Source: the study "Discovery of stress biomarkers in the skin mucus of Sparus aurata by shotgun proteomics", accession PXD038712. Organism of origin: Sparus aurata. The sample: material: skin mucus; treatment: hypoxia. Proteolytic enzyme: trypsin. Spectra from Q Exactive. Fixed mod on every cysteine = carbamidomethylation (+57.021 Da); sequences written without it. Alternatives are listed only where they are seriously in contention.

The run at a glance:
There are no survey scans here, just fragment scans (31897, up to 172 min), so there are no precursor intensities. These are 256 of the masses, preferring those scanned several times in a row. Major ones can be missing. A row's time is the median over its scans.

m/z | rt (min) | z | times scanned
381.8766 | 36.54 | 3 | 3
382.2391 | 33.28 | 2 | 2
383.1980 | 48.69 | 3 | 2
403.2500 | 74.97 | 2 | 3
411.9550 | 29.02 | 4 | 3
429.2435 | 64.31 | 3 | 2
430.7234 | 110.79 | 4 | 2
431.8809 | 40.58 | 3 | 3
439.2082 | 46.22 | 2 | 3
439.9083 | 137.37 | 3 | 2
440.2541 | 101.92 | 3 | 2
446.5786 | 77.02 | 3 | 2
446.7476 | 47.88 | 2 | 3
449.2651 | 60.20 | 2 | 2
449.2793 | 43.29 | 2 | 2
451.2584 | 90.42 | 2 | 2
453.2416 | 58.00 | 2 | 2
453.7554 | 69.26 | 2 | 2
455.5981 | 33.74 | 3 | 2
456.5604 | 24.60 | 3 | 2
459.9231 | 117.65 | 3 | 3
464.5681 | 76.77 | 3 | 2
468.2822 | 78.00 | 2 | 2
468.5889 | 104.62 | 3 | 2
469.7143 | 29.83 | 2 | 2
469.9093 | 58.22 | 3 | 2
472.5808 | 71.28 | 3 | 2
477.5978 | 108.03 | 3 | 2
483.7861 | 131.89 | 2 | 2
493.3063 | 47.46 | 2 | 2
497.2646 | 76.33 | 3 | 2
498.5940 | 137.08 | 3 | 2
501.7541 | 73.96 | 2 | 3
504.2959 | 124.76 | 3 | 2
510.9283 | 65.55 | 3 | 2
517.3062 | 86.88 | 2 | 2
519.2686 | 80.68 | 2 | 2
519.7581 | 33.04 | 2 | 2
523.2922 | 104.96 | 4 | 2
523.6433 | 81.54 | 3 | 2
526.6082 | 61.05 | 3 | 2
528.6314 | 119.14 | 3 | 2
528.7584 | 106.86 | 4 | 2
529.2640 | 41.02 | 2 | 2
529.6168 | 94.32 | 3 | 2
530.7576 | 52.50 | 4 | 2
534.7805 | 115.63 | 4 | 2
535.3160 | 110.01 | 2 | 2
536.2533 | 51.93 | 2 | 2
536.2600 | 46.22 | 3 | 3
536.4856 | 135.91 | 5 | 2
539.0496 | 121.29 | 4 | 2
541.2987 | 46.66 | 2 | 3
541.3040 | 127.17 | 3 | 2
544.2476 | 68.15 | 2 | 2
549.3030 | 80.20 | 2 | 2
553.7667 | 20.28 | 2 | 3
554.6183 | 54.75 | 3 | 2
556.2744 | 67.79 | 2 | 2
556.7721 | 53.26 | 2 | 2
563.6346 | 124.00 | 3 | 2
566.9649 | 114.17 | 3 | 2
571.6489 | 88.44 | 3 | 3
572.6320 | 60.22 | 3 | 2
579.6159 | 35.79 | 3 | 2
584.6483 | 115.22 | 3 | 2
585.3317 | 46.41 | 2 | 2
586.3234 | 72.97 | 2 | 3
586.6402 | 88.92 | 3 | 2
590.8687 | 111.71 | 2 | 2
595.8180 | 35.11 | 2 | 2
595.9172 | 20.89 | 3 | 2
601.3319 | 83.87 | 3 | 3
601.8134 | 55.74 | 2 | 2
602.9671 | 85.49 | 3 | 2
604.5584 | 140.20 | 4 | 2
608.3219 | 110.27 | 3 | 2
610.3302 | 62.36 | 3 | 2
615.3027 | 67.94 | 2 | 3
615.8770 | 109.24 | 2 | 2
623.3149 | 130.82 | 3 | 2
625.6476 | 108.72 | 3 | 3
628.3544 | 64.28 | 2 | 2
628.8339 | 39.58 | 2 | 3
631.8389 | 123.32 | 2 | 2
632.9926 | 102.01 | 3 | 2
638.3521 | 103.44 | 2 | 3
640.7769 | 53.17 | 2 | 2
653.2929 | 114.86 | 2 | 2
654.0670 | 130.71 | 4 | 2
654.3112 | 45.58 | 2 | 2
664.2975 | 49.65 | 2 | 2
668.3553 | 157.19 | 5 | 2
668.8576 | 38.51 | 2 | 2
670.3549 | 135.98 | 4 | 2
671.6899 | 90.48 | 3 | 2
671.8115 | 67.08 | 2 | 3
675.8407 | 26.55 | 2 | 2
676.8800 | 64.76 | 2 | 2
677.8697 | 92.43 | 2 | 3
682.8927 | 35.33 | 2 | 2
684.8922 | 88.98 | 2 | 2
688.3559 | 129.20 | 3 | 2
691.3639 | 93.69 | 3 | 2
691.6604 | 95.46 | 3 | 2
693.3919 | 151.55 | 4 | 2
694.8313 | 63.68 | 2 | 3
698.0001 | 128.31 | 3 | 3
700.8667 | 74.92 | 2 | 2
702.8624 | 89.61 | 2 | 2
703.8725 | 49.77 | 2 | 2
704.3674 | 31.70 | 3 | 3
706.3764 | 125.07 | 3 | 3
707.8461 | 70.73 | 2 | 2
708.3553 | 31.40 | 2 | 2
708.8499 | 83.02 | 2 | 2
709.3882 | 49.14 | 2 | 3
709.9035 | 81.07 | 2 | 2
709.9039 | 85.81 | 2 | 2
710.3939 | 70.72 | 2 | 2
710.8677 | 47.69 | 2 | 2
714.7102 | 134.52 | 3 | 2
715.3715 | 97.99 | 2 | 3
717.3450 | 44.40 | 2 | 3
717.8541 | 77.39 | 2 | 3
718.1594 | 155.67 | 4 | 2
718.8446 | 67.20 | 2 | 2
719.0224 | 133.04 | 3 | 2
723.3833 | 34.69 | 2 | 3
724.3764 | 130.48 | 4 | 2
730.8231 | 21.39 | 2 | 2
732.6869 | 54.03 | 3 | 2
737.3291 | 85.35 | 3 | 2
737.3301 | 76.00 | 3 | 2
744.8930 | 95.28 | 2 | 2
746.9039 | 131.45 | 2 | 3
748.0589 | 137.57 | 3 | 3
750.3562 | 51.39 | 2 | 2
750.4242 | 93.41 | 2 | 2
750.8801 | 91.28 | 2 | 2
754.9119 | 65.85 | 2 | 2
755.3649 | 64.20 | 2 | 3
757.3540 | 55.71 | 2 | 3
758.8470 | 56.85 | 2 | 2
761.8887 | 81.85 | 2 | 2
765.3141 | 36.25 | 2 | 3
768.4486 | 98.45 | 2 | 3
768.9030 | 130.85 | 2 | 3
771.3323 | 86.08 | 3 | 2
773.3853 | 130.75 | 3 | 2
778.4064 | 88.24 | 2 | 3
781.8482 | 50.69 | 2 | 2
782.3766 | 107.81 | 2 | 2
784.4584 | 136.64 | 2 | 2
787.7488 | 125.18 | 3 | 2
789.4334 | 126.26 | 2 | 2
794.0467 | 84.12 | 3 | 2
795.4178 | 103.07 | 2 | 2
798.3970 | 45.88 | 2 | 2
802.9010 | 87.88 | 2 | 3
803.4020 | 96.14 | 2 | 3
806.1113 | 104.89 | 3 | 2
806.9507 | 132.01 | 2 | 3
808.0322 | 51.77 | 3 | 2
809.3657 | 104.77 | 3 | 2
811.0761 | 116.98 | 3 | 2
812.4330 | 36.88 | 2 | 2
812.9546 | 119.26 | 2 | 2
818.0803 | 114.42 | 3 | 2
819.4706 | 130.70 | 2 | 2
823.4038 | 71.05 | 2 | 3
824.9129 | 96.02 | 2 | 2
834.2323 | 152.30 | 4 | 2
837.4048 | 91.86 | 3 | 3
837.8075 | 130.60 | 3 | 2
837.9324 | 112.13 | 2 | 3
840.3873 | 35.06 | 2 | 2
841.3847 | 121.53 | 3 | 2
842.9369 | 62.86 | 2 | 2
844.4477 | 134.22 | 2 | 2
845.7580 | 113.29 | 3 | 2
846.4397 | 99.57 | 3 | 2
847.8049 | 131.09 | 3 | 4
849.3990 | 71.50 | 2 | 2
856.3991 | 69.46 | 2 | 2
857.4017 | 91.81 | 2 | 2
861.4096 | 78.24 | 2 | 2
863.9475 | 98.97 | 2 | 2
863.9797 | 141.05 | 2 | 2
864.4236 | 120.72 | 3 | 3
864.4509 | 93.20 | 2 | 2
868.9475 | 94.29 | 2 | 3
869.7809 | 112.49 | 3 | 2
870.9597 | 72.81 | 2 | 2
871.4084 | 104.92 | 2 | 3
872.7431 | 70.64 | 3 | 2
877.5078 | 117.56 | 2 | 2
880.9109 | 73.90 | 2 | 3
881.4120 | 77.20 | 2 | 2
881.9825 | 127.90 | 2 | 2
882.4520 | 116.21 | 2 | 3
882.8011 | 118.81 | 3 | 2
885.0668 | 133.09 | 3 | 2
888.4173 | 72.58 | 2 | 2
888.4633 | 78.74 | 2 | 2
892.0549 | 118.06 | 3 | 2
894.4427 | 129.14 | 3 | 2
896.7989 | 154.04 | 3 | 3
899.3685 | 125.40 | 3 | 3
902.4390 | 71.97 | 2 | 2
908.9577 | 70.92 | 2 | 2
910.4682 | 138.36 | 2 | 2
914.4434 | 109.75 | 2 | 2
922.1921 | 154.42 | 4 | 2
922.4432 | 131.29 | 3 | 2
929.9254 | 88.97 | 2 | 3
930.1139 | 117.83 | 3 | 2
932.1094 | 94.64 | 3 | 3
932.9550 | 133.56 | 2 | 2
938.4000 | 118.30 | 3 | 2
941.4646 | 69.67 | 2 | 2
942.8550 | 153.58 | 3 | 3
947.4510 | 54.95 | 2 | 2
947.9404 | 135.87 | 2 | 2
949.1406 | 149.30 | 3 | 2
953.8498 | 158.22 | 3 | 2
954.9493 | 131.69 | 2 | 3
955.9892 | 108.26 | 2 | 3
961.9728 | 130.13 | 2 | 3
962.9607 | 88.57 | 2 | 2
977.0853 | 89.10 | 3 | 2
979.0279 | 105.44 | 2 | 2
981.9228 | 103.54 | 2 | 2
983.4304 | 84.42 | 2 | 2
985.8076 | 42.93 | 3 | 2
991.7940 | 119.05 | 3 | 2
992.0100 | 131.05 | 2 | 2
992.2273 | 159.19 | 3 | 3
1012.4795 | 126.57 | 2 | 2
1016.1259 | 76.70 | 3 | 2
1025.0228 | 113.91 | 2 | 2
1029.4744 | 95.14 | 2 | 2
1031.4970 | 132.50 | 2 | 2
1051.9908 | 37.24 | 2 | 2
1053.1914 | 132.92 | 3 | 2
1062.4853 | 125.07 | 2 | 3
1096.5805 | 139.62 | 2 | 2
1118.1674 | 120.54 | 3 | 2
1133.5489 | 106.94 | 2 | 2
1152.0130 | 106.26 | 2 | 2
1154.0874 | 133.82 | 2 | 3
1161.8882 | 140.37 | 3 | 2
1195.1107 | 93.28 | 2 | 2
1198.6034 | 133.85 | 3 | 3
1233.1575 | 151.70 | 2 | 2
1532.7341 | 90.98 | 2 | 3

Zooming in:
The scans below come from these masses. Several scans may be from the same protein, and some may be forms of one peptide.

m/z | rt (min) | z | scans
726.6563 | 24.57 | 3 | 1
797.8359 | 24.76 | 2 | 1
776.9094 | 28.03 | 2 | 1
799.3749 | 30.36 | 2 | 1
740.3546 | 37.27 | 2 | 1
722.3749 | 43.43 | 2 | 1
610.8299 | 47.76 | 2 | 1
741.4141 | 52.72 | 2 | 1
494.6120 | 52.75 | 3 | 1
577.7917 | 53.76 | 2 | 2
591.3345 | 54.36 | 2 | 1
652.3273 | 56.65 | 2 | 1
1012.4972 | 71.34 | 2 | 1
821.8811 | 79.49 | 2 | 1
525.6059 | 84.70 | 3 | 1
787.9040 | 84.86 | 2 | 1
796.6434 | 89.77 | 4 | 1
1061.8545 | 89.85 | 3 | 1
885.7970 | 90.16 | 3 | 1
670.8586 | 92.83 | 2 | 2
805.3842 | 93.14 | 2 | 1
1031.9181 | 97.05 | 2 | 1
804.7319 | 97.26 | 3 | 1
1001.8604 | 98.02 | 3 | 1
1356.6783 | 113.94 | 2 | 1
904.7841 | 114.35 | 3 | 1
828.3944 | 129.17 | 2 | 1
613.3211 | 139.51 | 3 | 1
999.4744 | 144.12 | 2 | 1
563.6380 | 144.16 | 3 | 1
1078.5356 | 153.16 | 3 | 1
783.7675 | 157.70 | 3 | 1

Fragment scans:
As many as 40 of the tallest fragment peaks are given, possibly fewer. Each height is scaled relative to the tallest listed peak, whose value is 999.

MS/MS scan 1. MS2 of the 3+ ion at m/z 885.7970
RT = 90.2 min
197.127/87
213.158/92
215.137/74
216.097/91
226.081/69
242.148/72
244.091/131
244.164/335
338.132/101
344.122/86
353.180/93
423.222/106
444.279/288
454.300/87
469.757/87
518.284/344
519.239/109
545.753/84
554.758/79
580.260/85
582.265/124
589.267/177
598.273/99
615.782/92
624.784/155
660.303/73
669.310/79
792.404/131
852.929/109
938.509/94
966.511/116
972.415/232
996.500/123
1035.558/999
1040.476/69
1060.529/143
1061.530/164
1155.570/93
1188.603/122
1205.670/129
Possible identities:
1. AAQHQASQNTASAALGLPPGAMQPLPK	90%
Protein: Muscleblind-like splicing regulator 3 (MBNL3, A0A671TT03)
Peak labels: 216.097 (SQ internal) | 242.148 (ALG internal) | 244.164 (y2) | 454.300 (y4) | 469.757 (y9++) | 518.284 (y10++) | 519.239 (b10++) | 545.753 (b11-H2O++) | 554.758 (b11++) | 582.265 (PPGAMQ internal) | 589.267 (b12-H2O++) | 598.273 (b12++) | 624.784 (b13-H2O++) | 660.303 (b14-H2O++) | 669.310 (b14++) | 938.509 (y9) | 1035.558 (y10) | 1205.670 (y12)

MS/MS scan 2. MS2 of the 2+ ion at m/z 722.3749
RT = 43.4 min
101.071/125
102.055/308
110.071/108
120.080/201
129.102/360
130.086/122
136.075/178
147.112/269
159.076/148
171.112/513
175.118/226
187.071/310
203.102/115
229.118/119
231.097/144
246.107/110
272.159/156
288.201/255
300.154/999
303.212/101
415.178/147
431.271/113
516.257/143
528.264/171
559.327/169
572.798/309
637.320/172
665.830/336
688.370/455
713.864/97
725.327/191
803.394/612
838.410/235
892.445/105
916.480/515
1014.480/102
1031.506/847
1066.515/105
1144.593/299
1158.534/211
Possible identities:
1. LGELDLDEQQRK	99%
Protein: Dual specificity mitogen-activated protein kinase kinase 2 (MAP2K2, A0A671WQD6)
Peak labels: 101.071 (imm(Q)) | 102.055 (imm(E)) | 129.102 (y1-H2O) | 130.086 (y1-NH3) | 147.112 (y1) | 159.076 (GE-CO internal) | 171.112 (b2) | 187.071 (GE internal) | 229.118 (LD internal) | 272.159 (a3) | 300.154 (b3) | 303.212 (y2) | 415.178 (GELD internal) | 431.271 (y3) | 516.257 (y8++) | 528.264 (b5) | 559.327 (y4) | 572.798 (y9++) | 637.320 (y10++) | 665.830 (y11++) | 688.370 (y5) | 713.864 (parent-NH3++) | 803.394 (y6) | 916.480 (y7) | 1014.480 (y8-NH3) | 1031.506 (y8) | 1144.593 (y9)

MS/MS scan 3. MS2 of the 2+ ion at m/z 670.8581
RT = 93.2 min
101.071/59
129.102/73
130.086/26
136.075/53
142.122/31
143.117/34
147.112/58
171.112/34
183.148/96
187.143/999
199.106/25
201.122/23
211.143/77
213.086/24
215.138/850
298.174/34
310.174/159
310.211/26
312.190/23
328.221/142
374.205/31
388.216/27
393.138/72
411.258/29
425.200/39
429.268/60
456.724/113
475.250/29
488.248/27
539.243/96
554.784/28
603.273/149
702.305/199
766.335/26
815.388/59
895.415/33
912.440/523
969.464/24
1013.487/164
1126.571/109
Possible identities:
1. TLLTPIYNDYK	99%
Protein: Apolipoprotein A-I (apoa1, O42175)
Peak labels: 129.102 (y1-H2O) | 130.086 (y1-NH3) | 136.075 (imm(Y)) | 147.112 (y1) | 171.112 (TP-CO internal) | 183.148 (PI-CO internal) | 187.143 (a2) | 199.106 (TP internal) | 211.143 (PI internal) | 215.138 (b2) | 310.174 (y2) | 310.211 (b3-H2O) | 312.190 (LTP internal) | 328.221 (b3) | 374.205 (PIY internal) | 393.138 (YND internal) | 411.258 (b4-H2O) | 425.200 (y3) | 429.268 (b4) | 456.724 (y7++) | 475.250 (TPIY internal) | 488.248 (PIYN internal) | 539.243 (y4) | 554.784 (y9-H2O++) | 603.273 (PIYND internal) | 702.305 (y5) | 766.335 (PIYNDY internal) | 815.388 (y6) | 895.415 (y7-NH3) | 912.440 (y7) | 1013.487 (y8) | 1126.571 (y9)

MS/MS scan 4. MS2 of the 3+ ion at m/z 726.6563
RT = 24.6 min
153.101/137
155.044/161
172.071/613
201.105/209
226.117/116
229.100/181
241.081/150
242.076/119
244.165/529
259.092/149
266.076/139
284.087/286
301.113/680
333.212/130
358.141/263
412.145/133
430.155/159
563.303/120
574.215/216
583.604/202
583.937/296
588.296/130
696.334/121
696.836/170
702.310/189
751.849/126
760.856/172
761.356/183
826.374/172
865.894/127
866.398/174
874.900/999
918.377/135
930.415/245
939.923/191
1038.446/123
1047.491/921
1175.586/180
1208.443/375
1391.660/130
Possible identities:
1. NGEEPMETDKPSNGETESVK	99%
Protein: Chromodomain helicase DNA binding protein 4a (CHD4, A0A671WNP1)
Peak labels: 155.044 (b2-NH3) | 172.071 (b2) | 201.105 (PM-CO internal) | 229.100 (PM internal) | 241.081 (EE-H2O internal) | 259.092 (EE internal) | 284.087 (b3-NH3) | 301.113 (b3) | 333.212 (y3) | 358.141 (EPM internal) | 412.145 (b4-H2O) | 430.155 (b4) | 563.303 (y5) | 574.215 (PMETD internal) | 588.296 (y11++) | 696.334 (y13++) | 696.836 (y13++ isotope) | 702.310 (PMETDK internal) | 751.849 (y14-H2O++) | 760.856 (y14++) | 761.356 (y14++ isotope) | 826.374 (y15++) | 865.894 (y16-H2O++) | 866.398 (y16-H2O++ isotope) | 874.900 (y16++) | 930.415 (y17-H2O++) | 1047.491 (y10) | 1175.586 (y11) | 1391.660 (y13)

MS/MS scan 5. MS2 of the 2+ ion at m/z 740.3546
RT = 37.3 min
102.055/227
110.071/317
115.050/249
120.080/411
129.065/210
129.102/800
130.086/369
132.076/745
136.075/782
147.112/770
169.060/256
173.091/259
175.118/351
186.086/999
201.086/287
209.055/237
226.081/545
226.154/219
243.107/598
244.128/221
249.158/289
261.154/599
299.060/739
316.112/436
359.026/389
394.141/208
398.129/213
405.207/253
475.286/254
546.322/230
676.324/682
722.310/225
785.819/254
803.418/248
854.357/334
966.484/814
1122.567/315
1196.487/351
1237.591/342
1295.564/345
Possible identities:
1. NQDGVYQEATINK	99%
Protein: AT-rich interactive domain-containing protein 4B (ARID4B, A0A671VKB8)
Peak labels: 102.055 (imm(E)) | 129.102 (y1-H2O) | 130.086 (y1-NH3) | 136.075 (imm(Y)) | 147.112 (y1) | 226.081 (b2-NH3) | 243.107 (b2) | 244.128 (y2-NH3) | 261.154 (y2) | 398.129 (b4-NH3) | 475.286 (y4) | 546.322 (y5) | 803.418 (y7) | 966.484 (y8) | 1122.567 (y10) | 1237.591 (y11)

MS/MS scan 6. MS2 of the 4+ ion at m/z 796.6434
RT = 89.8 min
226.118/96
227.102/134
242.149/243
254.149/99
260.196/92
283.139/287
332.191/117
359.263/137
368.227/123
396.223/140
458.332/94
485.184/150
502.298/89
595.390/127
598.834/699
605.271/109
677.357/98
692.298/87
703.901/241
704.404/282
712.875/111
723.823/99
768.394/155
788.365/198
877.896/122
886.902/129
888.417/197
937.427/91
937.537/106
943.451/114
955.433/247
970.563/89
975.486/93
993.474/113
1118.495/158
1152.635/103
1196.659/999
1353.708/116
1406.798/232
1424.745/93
Possible identities:
1. LGAAPEEESAYVAGER[Deamidated]QASNSQQDVHVVLK	90%
Protein: NSFL1 cofactor p47 (NSFL1C, A0A671WXW5)
Peak labels: 242.149 (b3) | 260.196 (y2) | 359.263 (y3) | 458.332 (y4) | 485.184 (PEEE internal) | 595.390 (y5) | 677.357 (y12++) | 712.875 (y13++) | 768.394 (y14-NH3++) | 937.427 (b10-H2O) | 937.537 (y8) | 955.433 (b10) | 975.486 (y18-NH3++) | 1118.495 (b11) | 1152.635 (y10) | 1353.708 (y12) | 1424.745 (y13)

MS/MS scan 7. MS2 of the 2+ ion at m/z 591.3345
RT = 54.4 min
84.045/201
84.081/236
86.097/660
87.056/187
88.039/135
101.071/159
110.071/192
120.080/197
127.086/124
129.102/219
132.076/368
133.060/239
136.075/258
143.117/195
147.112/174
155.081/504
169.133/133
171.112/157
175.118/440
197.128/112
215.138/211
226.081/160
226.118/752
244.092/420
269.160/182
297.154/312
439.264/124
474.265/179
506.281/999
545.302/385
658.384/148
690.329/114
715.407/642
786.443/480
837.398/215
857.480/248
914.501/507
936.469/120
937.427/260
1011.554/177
Possible identities:
1. VAPGAAGLAAVER	99%
Protein: Si:ch73-173p19.1 (si:ch73-173p19.1, A0A671YFL1)
Peak labels: 84.045 (imm(E-H2O)) | 86.097 (imm(L/I)) | 127.086 (PG-CO internal) | 143.117 (a2) | 155.081 (PG internal) | 171.112 (b2) | 175.118 (y1) | 226.118 (APG internal) | 297.154 (APGA internal) | 474.265 (y4) | 506.281 (y11++) | 545.302 (y5) | 658.384 (y6) | 715.407 (y7) | 786.443 (y8) | 857.480 (y9) | 914.501 (y10) | 1011.554 (y11)

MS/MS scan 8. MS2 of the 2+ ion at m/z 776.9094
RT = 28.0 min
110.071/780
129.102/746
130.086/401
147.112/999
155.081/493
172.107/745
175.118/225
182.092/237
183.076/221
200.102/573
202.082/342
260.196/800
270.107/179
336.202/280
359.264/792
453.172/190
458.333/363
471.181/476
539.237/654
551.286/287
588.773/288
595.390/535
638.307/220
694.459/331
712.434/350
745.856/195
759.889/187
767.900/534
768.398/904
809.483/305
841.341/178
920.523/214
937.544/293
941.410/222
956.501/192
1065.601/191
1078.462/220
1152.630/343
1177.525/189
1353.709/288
Relative to scan 6, the neutral mass is about 1630.74 Da lighter. Shared peaks include scan 6's y2, y3, y4, y5, y8, y10 and y12.
Possible identities:
1. QASNSQQDVHVVLK	99%
Protein: NSFL1 cofactor p47 (NSFL1C, A0A671WXW5)
Peak labels: 110.071 (imm(H)) | 129.102 (y1-H2O) | 130.086 (y1-NH3) | 147.112 (y1) | 172.107 (a2) | 182.092 (b2-H2O) | 183.076 (b2-NH3) | 200.102 (b2) | 202.082 (SN internal) | 260.196 (y2) | 270.107 (b3-NH3) | 336.202 (VHV internal) | 359.264 (y3) | 458.333 (y4) | 471.181 (b5-NH3) | 539.237 (b10-H2O++) | 588.773 (b11-H2O++) | 595.390 (y5) | 638.307 (b12-H2O++) | 694.459 (y6) | 767.900 (parent-H2O++) | 768.398 (parent-NH3++) | 809.483 (y7) | 841.341 (b8-H2O) | 920.523 (y8-NH3) | 937.544 (y8) | 1065.601 (y9) | 1152.630 (y10) | 1177.525 (b11-NH3) | 1353.709 (y12)

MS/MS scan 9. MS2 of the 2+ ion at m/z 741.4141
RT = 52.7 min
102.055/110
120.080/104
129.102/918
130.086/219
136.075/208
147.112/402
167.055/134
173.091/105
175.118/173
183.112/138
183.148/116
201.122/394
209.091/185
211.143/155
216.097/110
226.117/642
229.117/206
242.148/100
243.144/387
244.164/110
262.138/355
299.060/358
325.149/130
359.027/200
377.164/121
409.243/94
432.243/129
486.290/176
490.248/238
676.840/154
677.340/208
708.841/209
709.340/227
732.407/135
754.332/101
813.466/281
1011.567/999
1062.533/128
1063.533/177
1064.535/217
Possible identities:
1. EVNKPTPLILDDK	99%
Protein: U4/U6 small nuclear ribonucleoprotein Prp3 (PRPF3, A0A671WNI9)
Peak labels: 102.055 (a1) | 129.102 (y1-H2O) | 130.086 (y1-NH3) | 147.112 (y1) | 201.122 (a2) | 229.117 (b2) | 262.138 (y2) | 325.149 (b3-H2O) | 377.164 (y3) | 409.243 (PTPL internal) | 490.248 (y4) | 732.407 (parent-H2O++) | 813.466 (y7) | 1011.567 (y9)

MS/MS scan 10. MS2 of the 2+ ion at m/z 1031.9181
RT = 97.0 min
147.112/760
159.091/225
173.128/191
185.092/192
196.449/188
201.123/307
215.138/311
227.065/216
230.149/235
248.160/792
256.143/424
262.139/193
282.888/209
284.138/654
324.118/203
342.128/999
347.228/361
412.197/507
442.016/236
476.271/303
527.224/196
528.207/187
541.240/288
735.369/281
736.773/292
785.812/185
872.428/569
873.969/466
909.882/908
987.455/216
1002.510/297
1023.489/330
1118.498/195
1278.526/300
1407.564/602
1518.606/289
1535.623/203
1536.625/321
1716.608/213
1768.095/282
Possible identities:
1. [Acetyl]-SDPWQECMDHCVEVTK	99%
Protein: Inositol-1-monophosphatase (IMPA1, A0A671WDT3)
Peak labels: 147.112 (y1) | 159.091 (imm(W)) | 173.128 (VT-CO internal) | 201.123 (VT internal) | 227.065 (b2-H2O) | 230.149 (y2-H2O) | 248.160 (y2) | 256.143 (PW-CO internal) | 284.138 (PW internal) | 324.118 (b3-H2O) | 342.128 (b3) | 347.228 (y3) | 412.197 (PWQ internal) | 476.271 (y4) | 527.224 (DPWQ internal) | 528.207 (b4) | 541.240 (PWQE internal) | 735.369 (y6) | 872.428 (y7) | 909.882 (y14++) | 987.455 (y8) | 1118.498 (y9) | 1278.526 (y10) | 1407.564 (y11) | 1518.606 (y12-NH3) | 1535.623 (y12) | 1536.625 (y12 isotope) | 1716.608 (b13)

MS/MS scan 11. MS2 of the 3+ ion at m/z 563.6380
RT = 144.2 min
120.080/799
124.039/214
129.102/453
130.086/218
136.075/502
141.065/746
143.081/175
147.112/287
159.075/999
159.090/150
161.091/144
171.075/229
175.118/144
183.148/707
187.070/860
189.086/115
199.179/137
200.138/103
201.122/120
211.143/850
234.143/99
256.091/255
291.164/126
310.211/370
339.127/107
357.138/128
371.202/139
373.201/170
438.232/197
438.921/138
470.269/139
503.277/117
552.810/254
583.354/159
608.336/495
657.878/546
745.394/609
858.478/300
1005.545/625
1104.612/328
Possible identities:
1. GESTPLVFLHGLFGSK	99%
Protein: sn-1-specific diacylglycerol lipase ABHD11 (ABHD11, A0A671X5T7)
Peak labels: 120.080 (imm(F)) | 129.102 (y1-H2O) | 130.086 (y1-NH3) | 147.112 (y1) | 159.075 (a2) | 161.091 (ST-CO internal) | 171.075 (ST-H2O internal) | 183.148 (PL-CO internal) | 187.070 (b2) | 189.086 (ST internal) | 211.143 (PL internal) | 234.143 (y2) | 256.091 (b3-H2O) | 291.164 (y3) | 310.211 (PLV internal) | 357.138 (b4-H2O) | 373.201 (y7++) | 438.232 (y4) | 503.277 (y9++) | 552.810 (y10++) | 608.336 (y6) | 657.878 (y12++) | 745.394 (y7) | 858.478 (y8) | 1005.545 (y9) | 1104.612 (y10)

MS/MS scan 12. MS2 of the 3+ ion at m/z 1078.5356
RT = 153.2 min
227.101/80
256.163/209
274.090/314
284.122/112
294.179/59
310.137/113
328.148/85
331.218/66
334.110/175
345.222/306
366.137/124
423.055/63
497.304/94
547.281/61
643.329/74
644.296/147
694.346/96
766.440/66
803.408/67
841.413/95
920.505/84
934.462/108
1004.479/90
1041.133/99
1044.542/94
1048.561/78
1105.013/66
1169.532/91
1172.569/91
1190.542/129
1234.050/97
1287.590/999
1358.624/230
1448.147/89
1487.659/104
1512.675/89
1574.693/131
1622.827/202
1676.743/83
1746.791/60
Possible identities:
1. ALALGASTVMMGSLLAATSEAPGEYFFSDGIR	90%
Protein: Inosine-5'-monophosphate dehydrogenase (IMPDH2, A0A671YWZ2)
Peak labels: 256.163 (b3) | 284.122 (PGE internal) | 345.222 (y3) | 497.304 (b6) | 547.281 (y5) | 644.296 (y11++) | 694.346 (y6) | 766.440 (b9-H2O) | 841.413 (y7) | 1004.479 (y8) | 1172.569 (b13-H2O) | 1190.542 (y10) | 1287.590 (y11) | 1358.624 (y12) | 1487.659 (y13) | 1574.693 (y14) | 1746.791 (y16)

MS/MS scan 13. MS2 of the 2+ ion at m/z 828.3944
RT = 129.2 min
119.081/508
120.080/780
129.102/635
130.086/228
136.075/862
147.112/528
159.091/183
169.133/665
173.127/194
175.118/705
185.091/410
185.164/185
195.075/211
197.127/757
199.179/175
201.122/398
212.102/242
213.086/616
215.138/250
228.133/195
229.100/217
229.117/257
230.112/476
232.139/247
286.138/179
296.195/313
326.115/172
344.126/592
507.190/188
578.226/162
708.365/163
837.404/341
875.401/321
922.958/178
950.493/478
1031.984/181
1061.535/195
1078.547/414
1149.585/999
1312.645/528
Possible identities:
1. DPMYAQLEEQYLR	99%
Protein: Chromodomain helicase DNA binding protein 4a (CHD4, A0A671WNP1)
Peak labels: 136.075 (imm(Y)) | 175.118 (y1) | 185.091 (a2) | 195.075 (b2-H2O) | 213.086 (b2) | 229.100 (PM internal) | 326.115 (b3-H2O) | 344.126 (b3) | 507.190 (b4) | 578.226 (b5) | 708.365 (y5) | 837.404 (y6) | 950.493 (y7) | 1078.547 (y8) | 1149.585 (y9) | 1312.645 (y10)

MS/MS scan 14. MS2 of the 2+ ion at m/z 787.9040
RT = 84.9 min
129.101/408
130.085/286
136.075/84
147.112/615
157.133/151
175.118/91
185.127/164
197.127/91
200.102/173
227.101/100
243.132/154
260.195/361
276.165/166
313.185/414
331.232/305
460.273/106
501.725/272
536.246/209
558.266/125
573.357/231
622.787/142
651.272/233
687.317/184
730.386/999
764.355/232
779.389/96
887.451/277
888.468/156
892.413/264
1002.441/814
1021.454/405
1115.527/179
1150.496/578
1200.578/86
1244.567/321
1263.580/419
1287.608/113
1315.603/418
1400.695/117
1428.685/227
Possible identities:
1. DTRESLNADLEALK	90%
Protein: a variant or close relative of Apolipoprotein A-I (apoa1, O42175)
Peak labels: 129.101 (y1-H2O) | 130.085 (y1-NH3) | 147.112 (y1) | 243.132 (LE internal) | 260.195 (y2) | 331.232 (y3) | 460.273 (y4) | 501.725 (b9++) | 558.266 (b10++) | 573.357 (y5) | 622.787 (b11++) | 730.386 (y13++) | 779.389 (parent-NH3++) | 1002.441 (b9) | 1115.527 (b10) | 1244.567 (b11) | 1287.608 (a12) | 1315.603 (b12) | 1400.695 (a13) | 1428.685 (b13)
Probable co-eluting peptide: IAQLEEQLDMETR (2+, m/z 788.39): 175.118 (y1) | 185.127 (b2) | 276.165 (y2) | 313.185 (b3) | 536.246 (y4) | 651.272 (y5) | 764.355 (y6) | 892.413 (y7) | 1021.454 (y8) | 1150.496 (y9) | 1263.580 (y10)

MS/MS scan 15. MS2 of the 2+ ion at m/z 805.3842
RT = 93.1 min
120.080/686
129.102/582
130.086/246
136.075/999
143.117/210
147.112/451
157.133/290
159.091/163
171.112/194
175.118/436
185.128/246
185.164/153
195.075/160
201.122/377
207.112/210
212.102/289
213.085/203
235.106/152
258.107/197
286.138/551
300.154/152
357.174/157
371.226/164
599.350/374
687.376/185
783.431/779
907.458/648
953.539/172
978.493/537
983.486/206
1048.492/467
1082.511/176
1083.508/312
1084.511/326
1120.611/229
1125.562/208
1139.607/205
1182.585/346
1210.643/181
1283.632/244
Possible identities:
1. NPDTGFAGYAEAQLR	99%
Protein: Pre-mRNA-splicing factor SYF2 (SYF2, A0A671WFD7)
Peak labels: 120.080 (imm(F)) | 136.075 (imm(Y)) | 175.118 (y1) | 195.075 (b2-NH3) | 212.102 (b2) | 687.376 (y6) | 907.458 (y8) | 978.493 (y9) | 1125.562 (y10) | 1182.585 (y11) | 1283.632 (y12)

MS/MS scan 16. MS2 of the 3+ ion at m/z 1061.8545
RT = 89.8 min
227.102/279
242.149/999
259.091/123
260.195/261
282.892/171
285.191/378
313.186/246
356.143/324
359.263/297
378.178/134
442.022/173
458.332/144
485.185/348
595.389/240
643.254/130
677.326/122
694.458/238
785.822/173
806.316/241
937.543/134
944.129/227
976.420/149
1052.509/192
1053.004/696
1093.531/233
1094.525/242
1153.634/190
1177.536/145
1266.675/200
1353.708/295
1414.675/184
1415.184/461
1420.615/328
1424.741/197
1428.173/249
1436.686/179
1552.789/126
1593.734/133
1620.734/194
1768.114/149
The same neutral mass as scan 6, in a different charge state and at about the same time. A modification may sit on another residue here, which would move the fragments between the two sites. The peaks in common include scan 6's b3, y2, y3, y4, y5, y8, y12 and y13.
Possible identities:
1. LGAAPEEESAYVAGERQ[Deamidated]ASNSQQDVHVVLK	55%
2. LGAAPEEESAYVAGERQASNSQQDVHVVLK with an M+1 precursor	30%
Deamidation and a 13C precursor both add about 1 Da.
Protein: NSFL1 cofactor p47 (NSFL1C, A0A671WXW5)
Peak labels under the best match: 242.149 (b3) | 260.195 (y2) | 285.191 (a4) | 313.186 (b4) | 356.143 (PEE internal) | 359.263 (y3) | 458.332 (y4) | 485.185 (PEEE internal) | 595.389 (y5) | 643.254 (PEEESA internal) | 694.458 (y6) | 937.543 (y8) | 1266.675 (y11) | 1353.708 (y12) | 1424.741 (y13)

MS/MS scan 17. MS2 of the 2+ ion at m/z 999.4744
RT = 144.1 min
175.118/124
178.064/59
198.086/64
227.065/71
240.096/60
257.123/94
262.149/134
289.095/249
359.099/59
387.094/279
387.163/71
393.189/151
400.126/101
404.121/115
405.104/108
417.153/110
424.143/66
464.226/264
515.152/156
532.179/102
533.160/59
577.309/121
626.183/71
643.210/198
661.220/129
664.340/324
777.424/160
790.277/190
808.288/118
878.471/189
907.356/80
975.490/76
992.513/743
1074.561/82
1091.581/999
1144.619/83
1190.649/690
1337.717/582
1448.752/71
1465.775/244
Possible identities:
1. EDCQQFVVNTLSLAMSR	99%
Protein: Proteasome subunit beta (PSMB9, A0A671XE06)
Peak labels: 175.118 (y1) | 227.065 (b2-H2O) | 257.123 (QQ internal) | 262.149 (y2) | 289.095 (CQ internal) | 387.094 (b3-H2O) | 393.189 (y3) | 404.121 (DCQ internal) | 405.104 (b3) | 417.153 (CQQ internal) | 464.226 (y4) | 515.152 (b4-H2O) | 532.179 (DCQQ internal) | 533.160 (b4) | 577.309 (y5) | 643.210 (b5-H2O) | 661.220 (b5) | 664.340 (y6) | 777.424 (y7) | 790.277 (b6-H2O) | 808.288 (b6) | 878.471 (y8) | 907.356 (b7) | 975.490 (y9-NH3) | 992.513 (y9) | 1074.561 (y10-NH3) | 1091.581 (y10) | 1190.649 (y11) | 1337.717 (y12) | 1448.752 (y13-NH3) | 1465.775 (y13)

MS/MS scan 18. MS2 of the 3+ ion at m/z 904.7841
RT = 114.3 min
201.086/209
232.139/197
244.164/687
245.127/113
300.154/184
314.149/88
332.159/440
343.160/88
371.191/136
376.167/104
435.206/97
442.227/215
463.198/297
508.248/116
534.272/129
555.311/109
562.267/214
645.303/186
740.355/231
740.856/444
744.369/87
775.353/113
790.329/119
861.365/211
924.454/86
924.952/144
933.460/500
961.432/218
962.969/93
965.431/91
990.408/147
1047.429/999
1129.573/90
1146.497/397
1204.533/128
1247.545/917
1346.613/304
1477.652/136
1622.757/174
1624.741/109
Possible identities:
1. AEVAAIYEPPQNATQNSLELVDDPK	90%
Protein: Nuclear protein localization protein 4 homolog (NPLOC4, A0A671XHQ0)
Peak labels: 201.086 (b2) | 244.164 (y2) | 300.154 (b3) | 371.191 (b4) | 442.227 (b5) | 508.248 (PPQNA internal) | 555.311 (b6) | 924.454 (y17-H2O++) | 924.952 (y17-NH3++) | 933.460 (y17++) | 1129.573 (y10)

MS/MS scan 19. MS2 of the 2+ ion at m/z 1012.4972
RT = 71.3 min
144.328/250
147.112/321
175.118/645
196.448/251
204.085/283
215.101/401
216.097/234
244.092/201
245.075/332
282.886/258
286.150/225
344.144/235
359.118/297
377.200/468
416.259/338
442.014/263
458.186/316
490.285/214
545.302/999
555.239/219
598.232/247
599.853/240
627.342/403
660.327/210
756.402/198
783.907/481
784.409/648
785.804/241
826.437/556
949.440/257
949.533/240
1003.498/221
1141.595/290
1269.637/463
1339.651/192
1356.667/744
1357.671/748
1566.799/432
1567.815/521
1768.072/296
Possible identities:
1. VDENPLSEQSVAQHITEK	99%
Protein: Coatomer subunit zeta (COPZ2, A0A671U233)
Peak labels: 147.112 (y1) | 215.101 (b2) | 344.144 (b3) | 359.118 (DEN internal) | 377.200 (y3) | 458.186 (b4) | 490.285 (y4) | 555.239 (b5) | 627.342 (y5) | 783.907 (y14++) | 784.409 (y14++ isotope) | 826.437 (y7) | 1003.498 (parent-H2O++) | 1269.637 (y11) | 1339.651 (y12-NH3) | 1356.667 (y12) | 1357.671 (y12 isotope) | 1566.799 (y14) | 1567.815 (y14 isotope)

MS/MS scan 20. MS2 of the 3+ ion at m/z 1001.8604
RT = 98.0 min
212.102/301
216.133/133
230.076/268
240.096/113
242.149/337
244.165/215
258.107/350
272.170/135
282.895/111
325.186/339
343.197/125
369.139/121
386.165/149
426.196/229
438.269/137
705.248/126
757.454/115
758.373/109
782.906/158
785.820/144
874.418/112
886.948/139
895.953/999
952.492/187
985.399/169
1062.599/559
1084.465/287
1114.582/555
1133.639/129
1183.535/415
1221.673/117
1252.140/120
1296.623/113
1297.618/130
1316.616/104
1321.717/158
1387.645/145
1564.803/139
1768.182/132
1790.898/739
Possible identities:
1. LQTRSSTPNLLPEGGETSAPAHASLTLPR with an M+2 precursor	90%
Protein: RAS protein activator like 3 (rasal3, A0A671TG21)
Peak labels: 212.102 (PN internal) | 242.149 (b2) | 272.170 (y2) | 325.186 (b3-H2O) | 343.197 (b3) | 438.269 (PNLL internal) | 757.454 (y7) | 782.906 (y16++) | 886.948 (y18-H2O++) | 895.953 (y18++) | 952.492 (y19++) | 1062.599 (y10) | 1114.582 (y22++) | 1133.639 (y11) | 1252.140 (y25++) | 1321.717 (y13) | 1564.803 (y16) | 1790.898 (y18)

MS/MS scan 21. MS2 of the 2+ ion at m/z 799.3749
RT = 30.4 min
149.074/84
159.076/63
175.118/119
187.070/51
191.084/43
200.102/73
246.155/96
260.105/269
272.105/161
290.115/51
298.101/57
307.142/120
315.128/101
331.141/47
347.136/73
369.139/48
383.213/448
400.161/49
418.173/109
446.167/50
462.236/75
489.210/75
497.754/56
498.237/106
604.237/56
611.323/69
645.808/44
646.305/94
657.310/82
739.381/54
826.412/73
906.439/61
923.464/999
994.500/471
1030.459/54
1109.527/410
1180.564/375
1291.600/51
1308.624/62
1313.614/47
Possible identities:
1. ASMQADAPSQLDHAR	99%
Protein: Apolipoprotein A-I (apoa1, O42175)
Peak labels: 159.076 (b2) | 175.118 (y1) | 187.070 (AD internal) | 200.102 (QA internal) | 246.155 (y2) | 260.105 (MQ internal) | 272.105 (b3-H2O) | 290.115 (b3) | 315.128 (QAD internal) | 331.141 (MQA internal) | 347.136 (SMQ internal) | 383.213 (y3) | 400.161 (b4-H2O) | 418.173 (b4) | 446.167 (MQAD internal) | 462.236 (y8++) | 489.210 (b5) | 497.754 (y9++) | 498.237 (y4) | 604.237 (b6) | 611.323 (y5) | 645.808 (y12-H2O++) | 646.305 (y12-NH3++) | 739.381 (y6) | 826.412 (y7) | 906.439 (y8-NH3) | 923.464 (y8) | 994.500 (y9) | 1109.527 (y10) | 1180.564 (y11) | 1291.600 (y12-NH3) | 1308.624 (y12)

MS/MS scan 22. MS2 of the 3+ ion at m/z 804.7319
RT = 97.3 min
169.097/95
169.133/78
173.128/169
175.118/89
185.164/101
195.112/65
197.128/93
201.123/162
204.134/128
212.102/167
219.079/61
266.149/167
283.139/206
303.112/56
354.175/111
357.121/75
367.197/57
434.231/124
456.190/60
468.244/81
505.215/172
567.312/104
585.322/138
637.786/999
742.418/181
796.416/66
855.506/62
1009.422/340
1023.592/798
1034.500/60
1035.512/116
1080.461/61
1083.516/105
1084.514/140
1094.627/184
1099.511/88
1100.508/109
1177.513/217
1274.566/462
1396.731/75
Possible identities:
1. SLPVSTTVPNAAPPAPGCCSMLGK	90%
Protein: Inositol-tetrakisphosphate 1-kinase (ITPK1, A0A671WA26)
Peak labels: 169.097 (AP internal) | 169.133 (PV-CO internal) | 173.128 (a2) | 195.112 (PP internal) | 197.128 (PV internal) | 201.123 (b2) | 204.134 (y2) | 212.102 (PN internal) | 219.079 (SM internal) | 266.149 (APP internal) | 283.139 (PNA internal) | 354.175 (PNAA internal) | 505.215 (y9++) | 567.312 (b6-H2O) | 585.322 (b6) | 637.786 (y12++) | 1009.422 (y9) | 1080.461 (y10) | 1177.513 (y11) | 1274.566 (y12)
Probable co-eluting peptide: VIGNMAPALGAASPALR (2+, m/z 804.95): 175.118 (y1) | 742.418 (y8) | 855.506 (y9) | 1023.592 (y11) | 1094.627 (y12) | 1396.731 (y15)

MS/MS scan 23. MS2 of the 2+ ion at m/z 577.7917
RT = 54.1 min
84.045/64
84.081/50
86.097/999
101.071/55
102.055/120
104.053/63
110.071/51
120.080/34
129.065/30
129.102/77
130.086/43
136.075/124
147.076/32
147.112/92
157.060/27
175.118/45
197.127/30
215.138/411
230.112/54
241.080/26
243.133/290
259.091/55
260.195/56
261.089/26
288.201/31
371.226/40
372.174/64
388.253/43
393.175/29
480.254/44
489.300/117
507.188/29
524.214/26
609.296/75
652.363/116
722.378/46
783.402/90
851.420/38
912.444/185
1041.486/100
Possible identities:
1. IEEMYTQIK	99%
Protein: Apolipoprotein A-I (apoa1, O42175)
Peak labels: 84.045 (imm(E-H2O)) | 84.081 (imm(K-NH3)) | 86.097 (imm(L/I)) | 101.071 (imm(Q)) | 102.055 (imm(E)) | 104.053 (imm(M)) | 129.102 (y1-H2O) | 130.086 (y1-NH3) | 136.075 (imm(Y)) | 147.112 (y1) | 215.138 (a2) | 230.112 (TQ internal) | 241.080 (EE-H2O internal) | 243.133 (b2) | 259.091 (EE internal) | 260.195 (y2) | 261.089 (EM internal) | 371.226 (y3-NH3) | 372.174 (b3) | 388.253 (y3) | 393.175 (YTQ internal) | 489.300 (y4) | 524.214 (MYTQ internal) | 652.363 (y5) | 783.402 (y6) | 912.444 (y7) | 1041.486 (y8)

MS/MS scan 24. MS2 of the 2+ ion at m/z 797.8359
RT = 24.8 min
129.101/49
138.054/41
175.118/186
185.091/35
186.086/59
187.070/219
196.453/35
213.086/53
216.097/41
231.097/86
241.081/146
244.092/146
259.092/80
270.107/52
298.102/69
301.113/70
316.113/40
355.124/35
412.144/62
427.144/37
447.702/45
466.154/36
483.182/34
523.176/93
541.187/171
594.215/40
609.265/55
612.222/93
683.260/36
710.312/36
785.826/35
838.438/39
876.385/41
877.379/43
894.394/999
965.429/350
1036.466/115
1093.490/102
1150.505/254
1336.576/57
Possible identities:
1. EEGEGGAAPSTSTMDR	99%
Protein: RAS protein activator like 3 (rasal3, A0A671TG21)
Peak labels: 175.118 (y1) | 185.091 (PS internal) | 186.086 (GGA internal) | 187.070 (EG internal) | 231.097 (a2) | 241.081 (b2-H2O) | 244.092 (GEG internal) | 259.092 (b2) | 298.102 (b3-H2O) | 301.113 (GEGG internal) | 316.113 (b3) | 427.144 (b4-H2O) | 447.702 (y8++) | 541.187 (b6-H2O) | 609.265 (y5) | 612.222 (b7-H2O) | 683.260 (b8-H2O) | 710.312 (y6) | 876.385 (y8-H2O) | 894.394 (y8) | 965.429 (y9) | 1036.466 (y10) | 1093.490 (y11) | 1150.505 (y12) | 1336.576 (y14)

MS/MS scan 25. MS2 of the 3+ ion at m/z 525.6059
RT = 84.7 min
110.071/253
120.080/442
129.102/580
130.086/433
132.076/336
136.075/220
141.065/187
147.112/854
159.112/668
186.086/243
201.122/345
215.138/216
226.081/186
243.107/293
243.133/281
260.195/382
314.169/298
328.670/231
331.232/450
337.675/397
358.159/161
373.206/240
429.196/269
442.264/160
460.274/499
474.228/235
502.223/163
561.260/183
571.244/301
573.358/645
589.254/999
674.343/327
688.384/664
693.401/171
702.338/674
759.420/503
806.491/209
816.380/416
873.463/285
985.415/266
The same neutral mass as scan 14, in a different charge state and at about the same time. Recurring here: scan 14's y1, y2, y3, y4 and y5.
Possible identities:
1. DTRESLNADLEALK	99%
Protein: a variant or close relative of Apolipoprotein A-I (apoa1, O42175)
Peak labels: 129.102 (y1-H2O) | 130.086 (y1-NH3) | 147.112 (y1) | 186.086 (NA internal) | 201.122 (SL internal) | 215.138 (LE-CO internal) | 243.133 (LE internal) | 260.195 (y2) | 314.169 (LEA internal) | 331.232 (y3) | 358.159 (DLE internal) | 429.196 (ADLE internal) | 442.264 (y4-H2O) | 460.274 (y4) | 474.228 (a4) | 502.223 (b4) | 561.260 (a5) | 571.244 (b5-H2O) | 573.358 (y5) | 589.254 (b5) | 674.343 (a6) | 688.384 (y6) | 702.338 (b6) | 759.420 (y7) | 816.380 (b7) | 873.463 (y8) | 985.415 (b9-NH3)

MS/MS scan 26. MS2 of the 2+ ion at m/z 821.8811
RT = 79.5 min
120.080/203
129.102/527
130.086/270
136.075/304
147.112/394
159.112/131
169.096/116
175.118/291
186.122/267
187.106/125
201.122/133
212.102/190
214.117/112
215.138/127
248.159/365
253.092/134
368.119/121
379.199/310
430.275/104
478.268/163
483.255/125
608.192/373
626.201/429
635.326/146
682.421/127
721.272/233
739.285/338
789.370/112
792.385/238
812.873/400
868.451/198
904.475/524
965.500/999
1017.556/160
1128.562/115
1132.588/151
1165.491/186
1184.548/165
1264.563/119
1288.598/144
Possible identities:
1. EEDHDLPLSEVMTK	99%
Protein: Inosine-5'-monophosphate dehydrogenase (IMPDH2, A0A671YWZ2)
Peak labels: 129.102 (y1-H2O) | 130.086 (y1-NH3) | 147.112 (y1) | 201.122 (LS internal) | 248.159 (y2) | 253.092 (DH internal) | 368.119 (DHD internal) | 379.199 (y3) | 478.268 (y4) | 608.192 (b5-H2O) | 626.201 (b5) | 635.326 (y11++) | 721.272 (b6-H2O) | 739.285 (b6) | 812.873 (parent-H2O++) | 904.475 (y8) | 1017.556 (y9) | 1132.588 (y10) | 1165.491 (b10) | 1264.563 (b11)

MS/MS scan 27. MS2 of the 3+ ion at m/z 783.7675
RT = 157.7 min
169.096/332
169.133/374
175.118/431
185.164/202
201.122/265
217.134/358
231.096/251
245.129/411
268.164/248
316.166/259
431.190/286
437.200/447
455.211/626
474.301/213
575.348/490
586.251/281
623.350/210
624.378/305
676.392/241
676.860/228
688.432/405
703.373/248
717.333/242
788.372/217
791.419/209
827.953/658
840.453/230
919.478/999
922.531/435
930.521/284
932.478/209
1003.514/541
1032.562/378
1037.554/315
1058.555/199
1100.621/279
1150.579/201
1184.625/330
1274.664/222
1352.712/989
Possible identities:
1. LMALTPASVLPAFDSFLTSLVR	90%
Protein: Focadhesin (FOCAD, A0A671UN57)
Peak labels: 175.118 (y1) | 217.134 (a2) | 245.129 (b2) | 316.166 (b3) | 431.190 (PAFD internal) | 474.301 (y4) | 575.348 (y5) | 676.860 (y12++) | 688.432 (y6) | 922.531 (y8) | 1037.554 (y9) | 1184.625 (y10) | 1352.712 (y12)

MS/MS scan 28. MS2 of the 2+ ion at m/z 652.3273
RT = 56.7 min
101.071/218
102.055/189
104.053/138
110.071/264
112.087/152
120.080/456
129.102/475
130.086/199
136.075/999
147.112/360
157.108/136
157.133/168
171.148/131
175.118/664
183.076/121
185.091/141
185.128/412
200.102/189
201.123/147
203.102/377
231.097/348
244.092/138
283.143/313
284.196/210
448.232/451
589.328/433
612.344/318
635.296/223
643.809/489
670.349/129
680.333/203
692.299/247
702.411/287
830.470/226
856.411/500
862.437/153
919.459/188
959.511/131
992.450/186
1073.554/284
Possible identities:
1. TENEQLSVLDR	99%
Protein: RAS protein activator like 3 (rasal3, A0A671TG21)
Peak labels: 101.071 (imm(Q)) | 102.055 (imm(E)) | 112.087 (imm(R-NH3)) | 157.108 (y1-H2O) | 175.118 (y1) | 203.102 (a2) | 231.097 (b2) | 589.328 (y5) | 643.809 (parent-NH3++) | 702.411 (y6) | 830.470 (y7) | 959.511 (y8) | 1073.554 (y9)

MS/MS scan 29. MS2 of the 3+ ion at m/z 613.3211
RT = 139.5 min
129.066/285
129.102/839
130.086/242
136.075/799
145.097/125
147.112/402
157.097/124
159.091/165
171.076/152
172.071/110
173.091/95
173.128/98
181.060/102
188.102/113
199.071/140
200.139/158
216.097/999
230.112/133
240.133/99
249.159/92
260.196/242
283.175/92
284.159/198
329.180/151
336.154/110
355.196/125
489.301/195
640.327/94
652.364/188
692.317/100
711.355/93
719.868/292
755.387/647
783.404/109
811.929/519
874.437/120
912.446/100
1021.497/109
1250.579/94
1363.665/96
Relative to scan 23, this peptide measures about 683.37 Da heavier. Recurring here: that scan's y1, y2, y4, y5, y6 and y7.
Possible identities:
1. TNLAQRIEEMYTQIK	99%
Protein: Apolipoprotein A-I (apoa1, O42175)
Peak labels: 129.102 (y1-H2O) | 130.086 (y1-NH3) | 136.075 (imm(Y)) | 147.112 (y1) | 188.102 (a2) | 199.071 (b2-NH3) | 216.097 (b2) | 230.112 (TQ internal) | 260.196 (y2) | 329.180 (b3) | 489.301 (y4) | 652.364 (y5) | 711.355 (y11-NH3++) | 719.868 (y11++) | 755.387 (y12++) | 783.404 (y6) | 811.929 (y13++) | 912.446 (y7)

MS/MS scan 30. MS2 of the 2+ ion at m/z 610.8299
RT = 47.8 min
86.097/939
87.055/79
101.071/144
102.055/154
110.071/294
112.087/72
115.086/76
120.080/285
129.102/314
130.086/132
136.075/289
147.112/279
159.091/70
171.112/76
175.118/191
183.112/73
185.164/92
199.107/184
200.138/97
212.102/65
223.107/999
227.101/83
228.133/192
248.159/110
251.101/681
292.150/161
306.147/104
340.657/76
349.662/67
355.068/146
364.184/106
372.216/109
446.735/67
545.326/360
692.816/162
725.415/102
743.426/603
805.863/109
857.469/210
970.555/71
Possible identities:
1. SYLNPTPTVTK	99%
Protein: Rho-related GTP-binding protein RhoG (RHOG, A0A671V767)
Peak labels: 86.097 (imm(L/I)) | 87.055 (imm(N)) | 129.102 (y1-H2O) | 130.086 (y1-NH3) | 136.075 (imm(Y)) | 147.112 (y1) | 171.112 (PT-CO internal) | 199.107 (PT internal) | 200.138 (LN-CO internal) | 212.102 (NP internal) | 223.107 (a2) | 228.133 (LN internal) | 248.159 (y2) | 251.101 (b2) | 364.184 (b3) | 372.216 (y7++) | 545.326 (y5) | 725.415 (y7-H2O) | 743.426 (y7) | 857.469 (y8) | 970.555 (y9)

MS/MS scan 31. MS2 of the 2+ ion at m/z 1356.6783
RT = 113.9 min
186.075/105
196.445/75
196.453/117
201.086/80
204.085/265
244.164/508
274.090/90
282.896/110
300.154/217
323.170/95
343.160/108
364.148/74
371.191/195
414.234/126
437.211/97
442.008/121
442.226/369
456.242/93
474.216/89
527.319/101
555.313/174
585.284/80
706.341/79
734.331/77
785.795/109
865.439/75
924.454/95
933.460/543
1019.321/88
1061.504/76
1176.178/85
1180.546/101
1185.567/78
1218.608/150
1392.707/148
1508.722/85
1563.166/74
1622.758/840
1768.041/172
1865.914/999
Same neutral mass as scan 18, at another charge and at about the same time. The peaks in common include scan 18's b2, b3, b4, b5, b6, y2 and y17++.
Possible identities:
1. AEVAAIYEPPQNATQNSLELVDDPK	90%
Protein: Nuclear protein localization protein 4 homolog (NPLOC4, A0A671XHQ0)
Peak labels: 201.086 (b2) | 244.164 (y2) | 300.154 (b3) | 323.170 (PPQ internal) | 371.191 (b4) | 414.234 (a5) | 437.211 (PPQN internal) | 442.226 (b5) | 474.216 (y4) | 527.319 (a6) | 555.313 (b6) | 924.454 (y17-H2O++) | 933.460 (y17++) | 1865.914 (y17)

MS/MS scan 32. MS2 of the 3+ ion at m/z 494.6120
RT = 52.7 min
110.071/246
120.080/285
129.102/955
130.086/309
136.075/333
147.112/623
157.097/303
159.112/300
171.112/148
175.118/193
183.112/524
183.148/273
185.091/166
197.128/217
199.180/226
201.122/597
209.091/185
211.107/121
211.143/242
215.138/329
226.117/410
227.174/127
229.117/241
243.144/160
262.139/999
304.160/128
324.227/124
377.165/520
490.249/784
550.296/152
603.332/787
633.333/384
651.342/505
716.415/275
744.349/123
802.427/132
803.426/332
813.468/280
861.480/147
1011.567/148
The same neutral mass as scan 9, at another charge and at about the same time. Shared peaks include that scan's b2, y1, y2, y3, y4, y7 and y9.
Possible identities:
1. EVNKPTPLILDDK	99%
Protein: U4/U6 small nuclear ribonucleoprotein Prp3 (PRPF3, A0A671WNI9)
Peak labels: 129.102 (y1-H2O) | 130.086 (y1-NH3) | 147.112 (y1) | 183.148 (PL-CO internal) | 199.180 (LI-CO internal) | 201.122 (a2) | 211.107 (b2-H2O) | 211.143 (PL internal) | 227.174 (LI internal) | 229.117 (b2) | 243.144 (NK internal) | 262.139 (y2) | 324.227 (PLI internal) | 377.165 (y3) | 490.249 (y4) | 550.296 (b5-H2O) | 603.332 (y5) | 651.342 (b6-H2O) | 716.415 (y6) | 813.468 (y7) | 861.480 (b8-H2O) | 1011.567 (y9)

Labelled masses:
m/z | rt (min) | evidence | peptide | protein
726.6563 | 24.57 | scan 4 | NGEEPMETDKPSNGETESVK | CHD4
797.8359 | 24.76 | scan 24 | EEGEGGAAPSTSTMDR | rasal3
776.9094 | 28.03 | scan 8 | QASNSQQDVHVVLK | NSFL1C
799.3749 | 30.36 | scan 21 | ASMQADAPSQLDHAR | apoa1
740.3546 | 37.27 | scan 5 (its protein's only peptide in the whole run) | NQDGVYQEATINK | ARID4B (rests on one peptide)
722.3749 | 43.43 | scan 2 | LGELDLDEQQRK | MAP2K2
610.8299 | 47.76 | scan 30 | SYLNPTPTVTK | RHOG
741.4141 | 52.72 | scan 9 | EVNKPTPLILDDK | PRPF3
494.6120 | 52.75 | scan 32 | EVNKPTPLILDDK | PRPF3
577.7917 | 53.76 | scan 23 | IEEMYTQIK | apoa1
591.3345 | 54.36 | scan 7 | VAPGAAGLAAVER | si:ch73-173p19.1
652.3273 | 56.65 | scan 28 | TENEQLSVLDR | rasal3
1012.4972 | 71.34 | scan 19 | VDENPLSEQSVAQHITEK | COPZ2
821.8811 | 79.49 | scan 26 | EEDHDLPLSEVMTK | IMPDH2
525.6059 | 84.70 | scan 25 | DTRESLNADLEALK | a variant or close relative of apoa1
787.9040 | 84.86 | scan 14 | DTRESLNADLEALK | a variant or close relative of apoa1
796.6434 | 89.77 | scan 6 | LGAAPEEESAYVAGER[Deamidated]QASNSQQDVHVVLK | NSFL1C
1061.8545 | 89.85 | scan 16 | LGAAPEEESAYVAGERQ[Deamidated]ASNSQQDVHVVLK (uncertain) | NSFL1C
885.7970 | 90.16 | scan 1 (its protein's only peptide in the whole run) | AAQHQASQNTASAALGLPPGAMQPLPK | MBNL3 (rests on one peptide)
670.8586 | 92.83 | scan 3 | TLLTPIYNDYK | apoa1
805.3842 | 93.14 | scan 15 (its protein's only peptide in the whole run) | NPDTGFAGYAEAQLR | SYF2 (rests on one peptide)
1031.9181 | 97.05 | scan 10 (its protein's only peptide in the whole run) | [Acetyl]-SDPWQECMDHCVEVTK | IMPA1 (rests on one peptide)
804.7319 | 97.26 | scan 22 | SLPVSTTVPNAAPPAPGCCSMLGK | ITPK1
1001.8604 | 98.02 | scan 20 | LQTRSSTPNLLPEGGETSAPAHASLTLPR with an M+2 precursor | rasal3
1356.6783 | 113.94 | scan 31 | AEVAAIYEPPQNATQNSLELVDDPK | NPLOC4
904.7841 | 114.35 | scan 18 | AEVAAIYEPPQNATQNSLELVDDPK | NPLOC4
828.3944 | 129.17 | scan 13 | DPMYAQLEEQYLR | CHD4
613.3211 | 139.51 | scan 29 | TNLAQRIEEMYTQIK | apoa1
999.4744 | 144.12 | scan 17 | EDCQQFVVNTLSLAMSR | PSMB9
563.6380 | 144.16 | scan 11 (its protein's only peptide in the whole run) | GESTPLVFLHGLFGSK | ABHD11 (rests on one peptide)
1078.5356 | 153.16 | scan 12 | ALALGASTVMMGSLLAATSEAPGEYFFSDGIR | IMPDH2
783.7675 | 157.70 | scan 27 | LMALTPASVLPAFDSFLTSLVR | FOCAD

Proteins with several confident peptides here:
- Scans 3, 14, 21, 23, 25 and 29: 5 peptides of Apolipoprotein A-I (apoa1, O42175) or of its close relatives.
- Scans 4 and 13: 2 peptides of Chromodomain helicase DNA binding protein 4a (CHD4, A0A671WNP1). These scans cover residues 607-619 and 1599-1618 of its 1936 residues.
- Scans 6, 8 and 16: 2 peptides of NSFL1 cofactor p47 (NSFL1C, A0A671WXW5). These scans cover residues 158-187 of its 374 residues.
- Scans 12 and 26: 2 peptides of Inosine-5'-monophosphate dehydrogenase (IMPDH2, A0A671YWZ2). These scans cover residues 209-222 and 417-448 of its 555 residues.
- Scans 20, 24 and 28: 3 peptides of RAS protein activator like 3 (rasal3, A0A671TG21). These scans cover residues 62-77, 198-226 and 1035-1045 of its 1173 residues.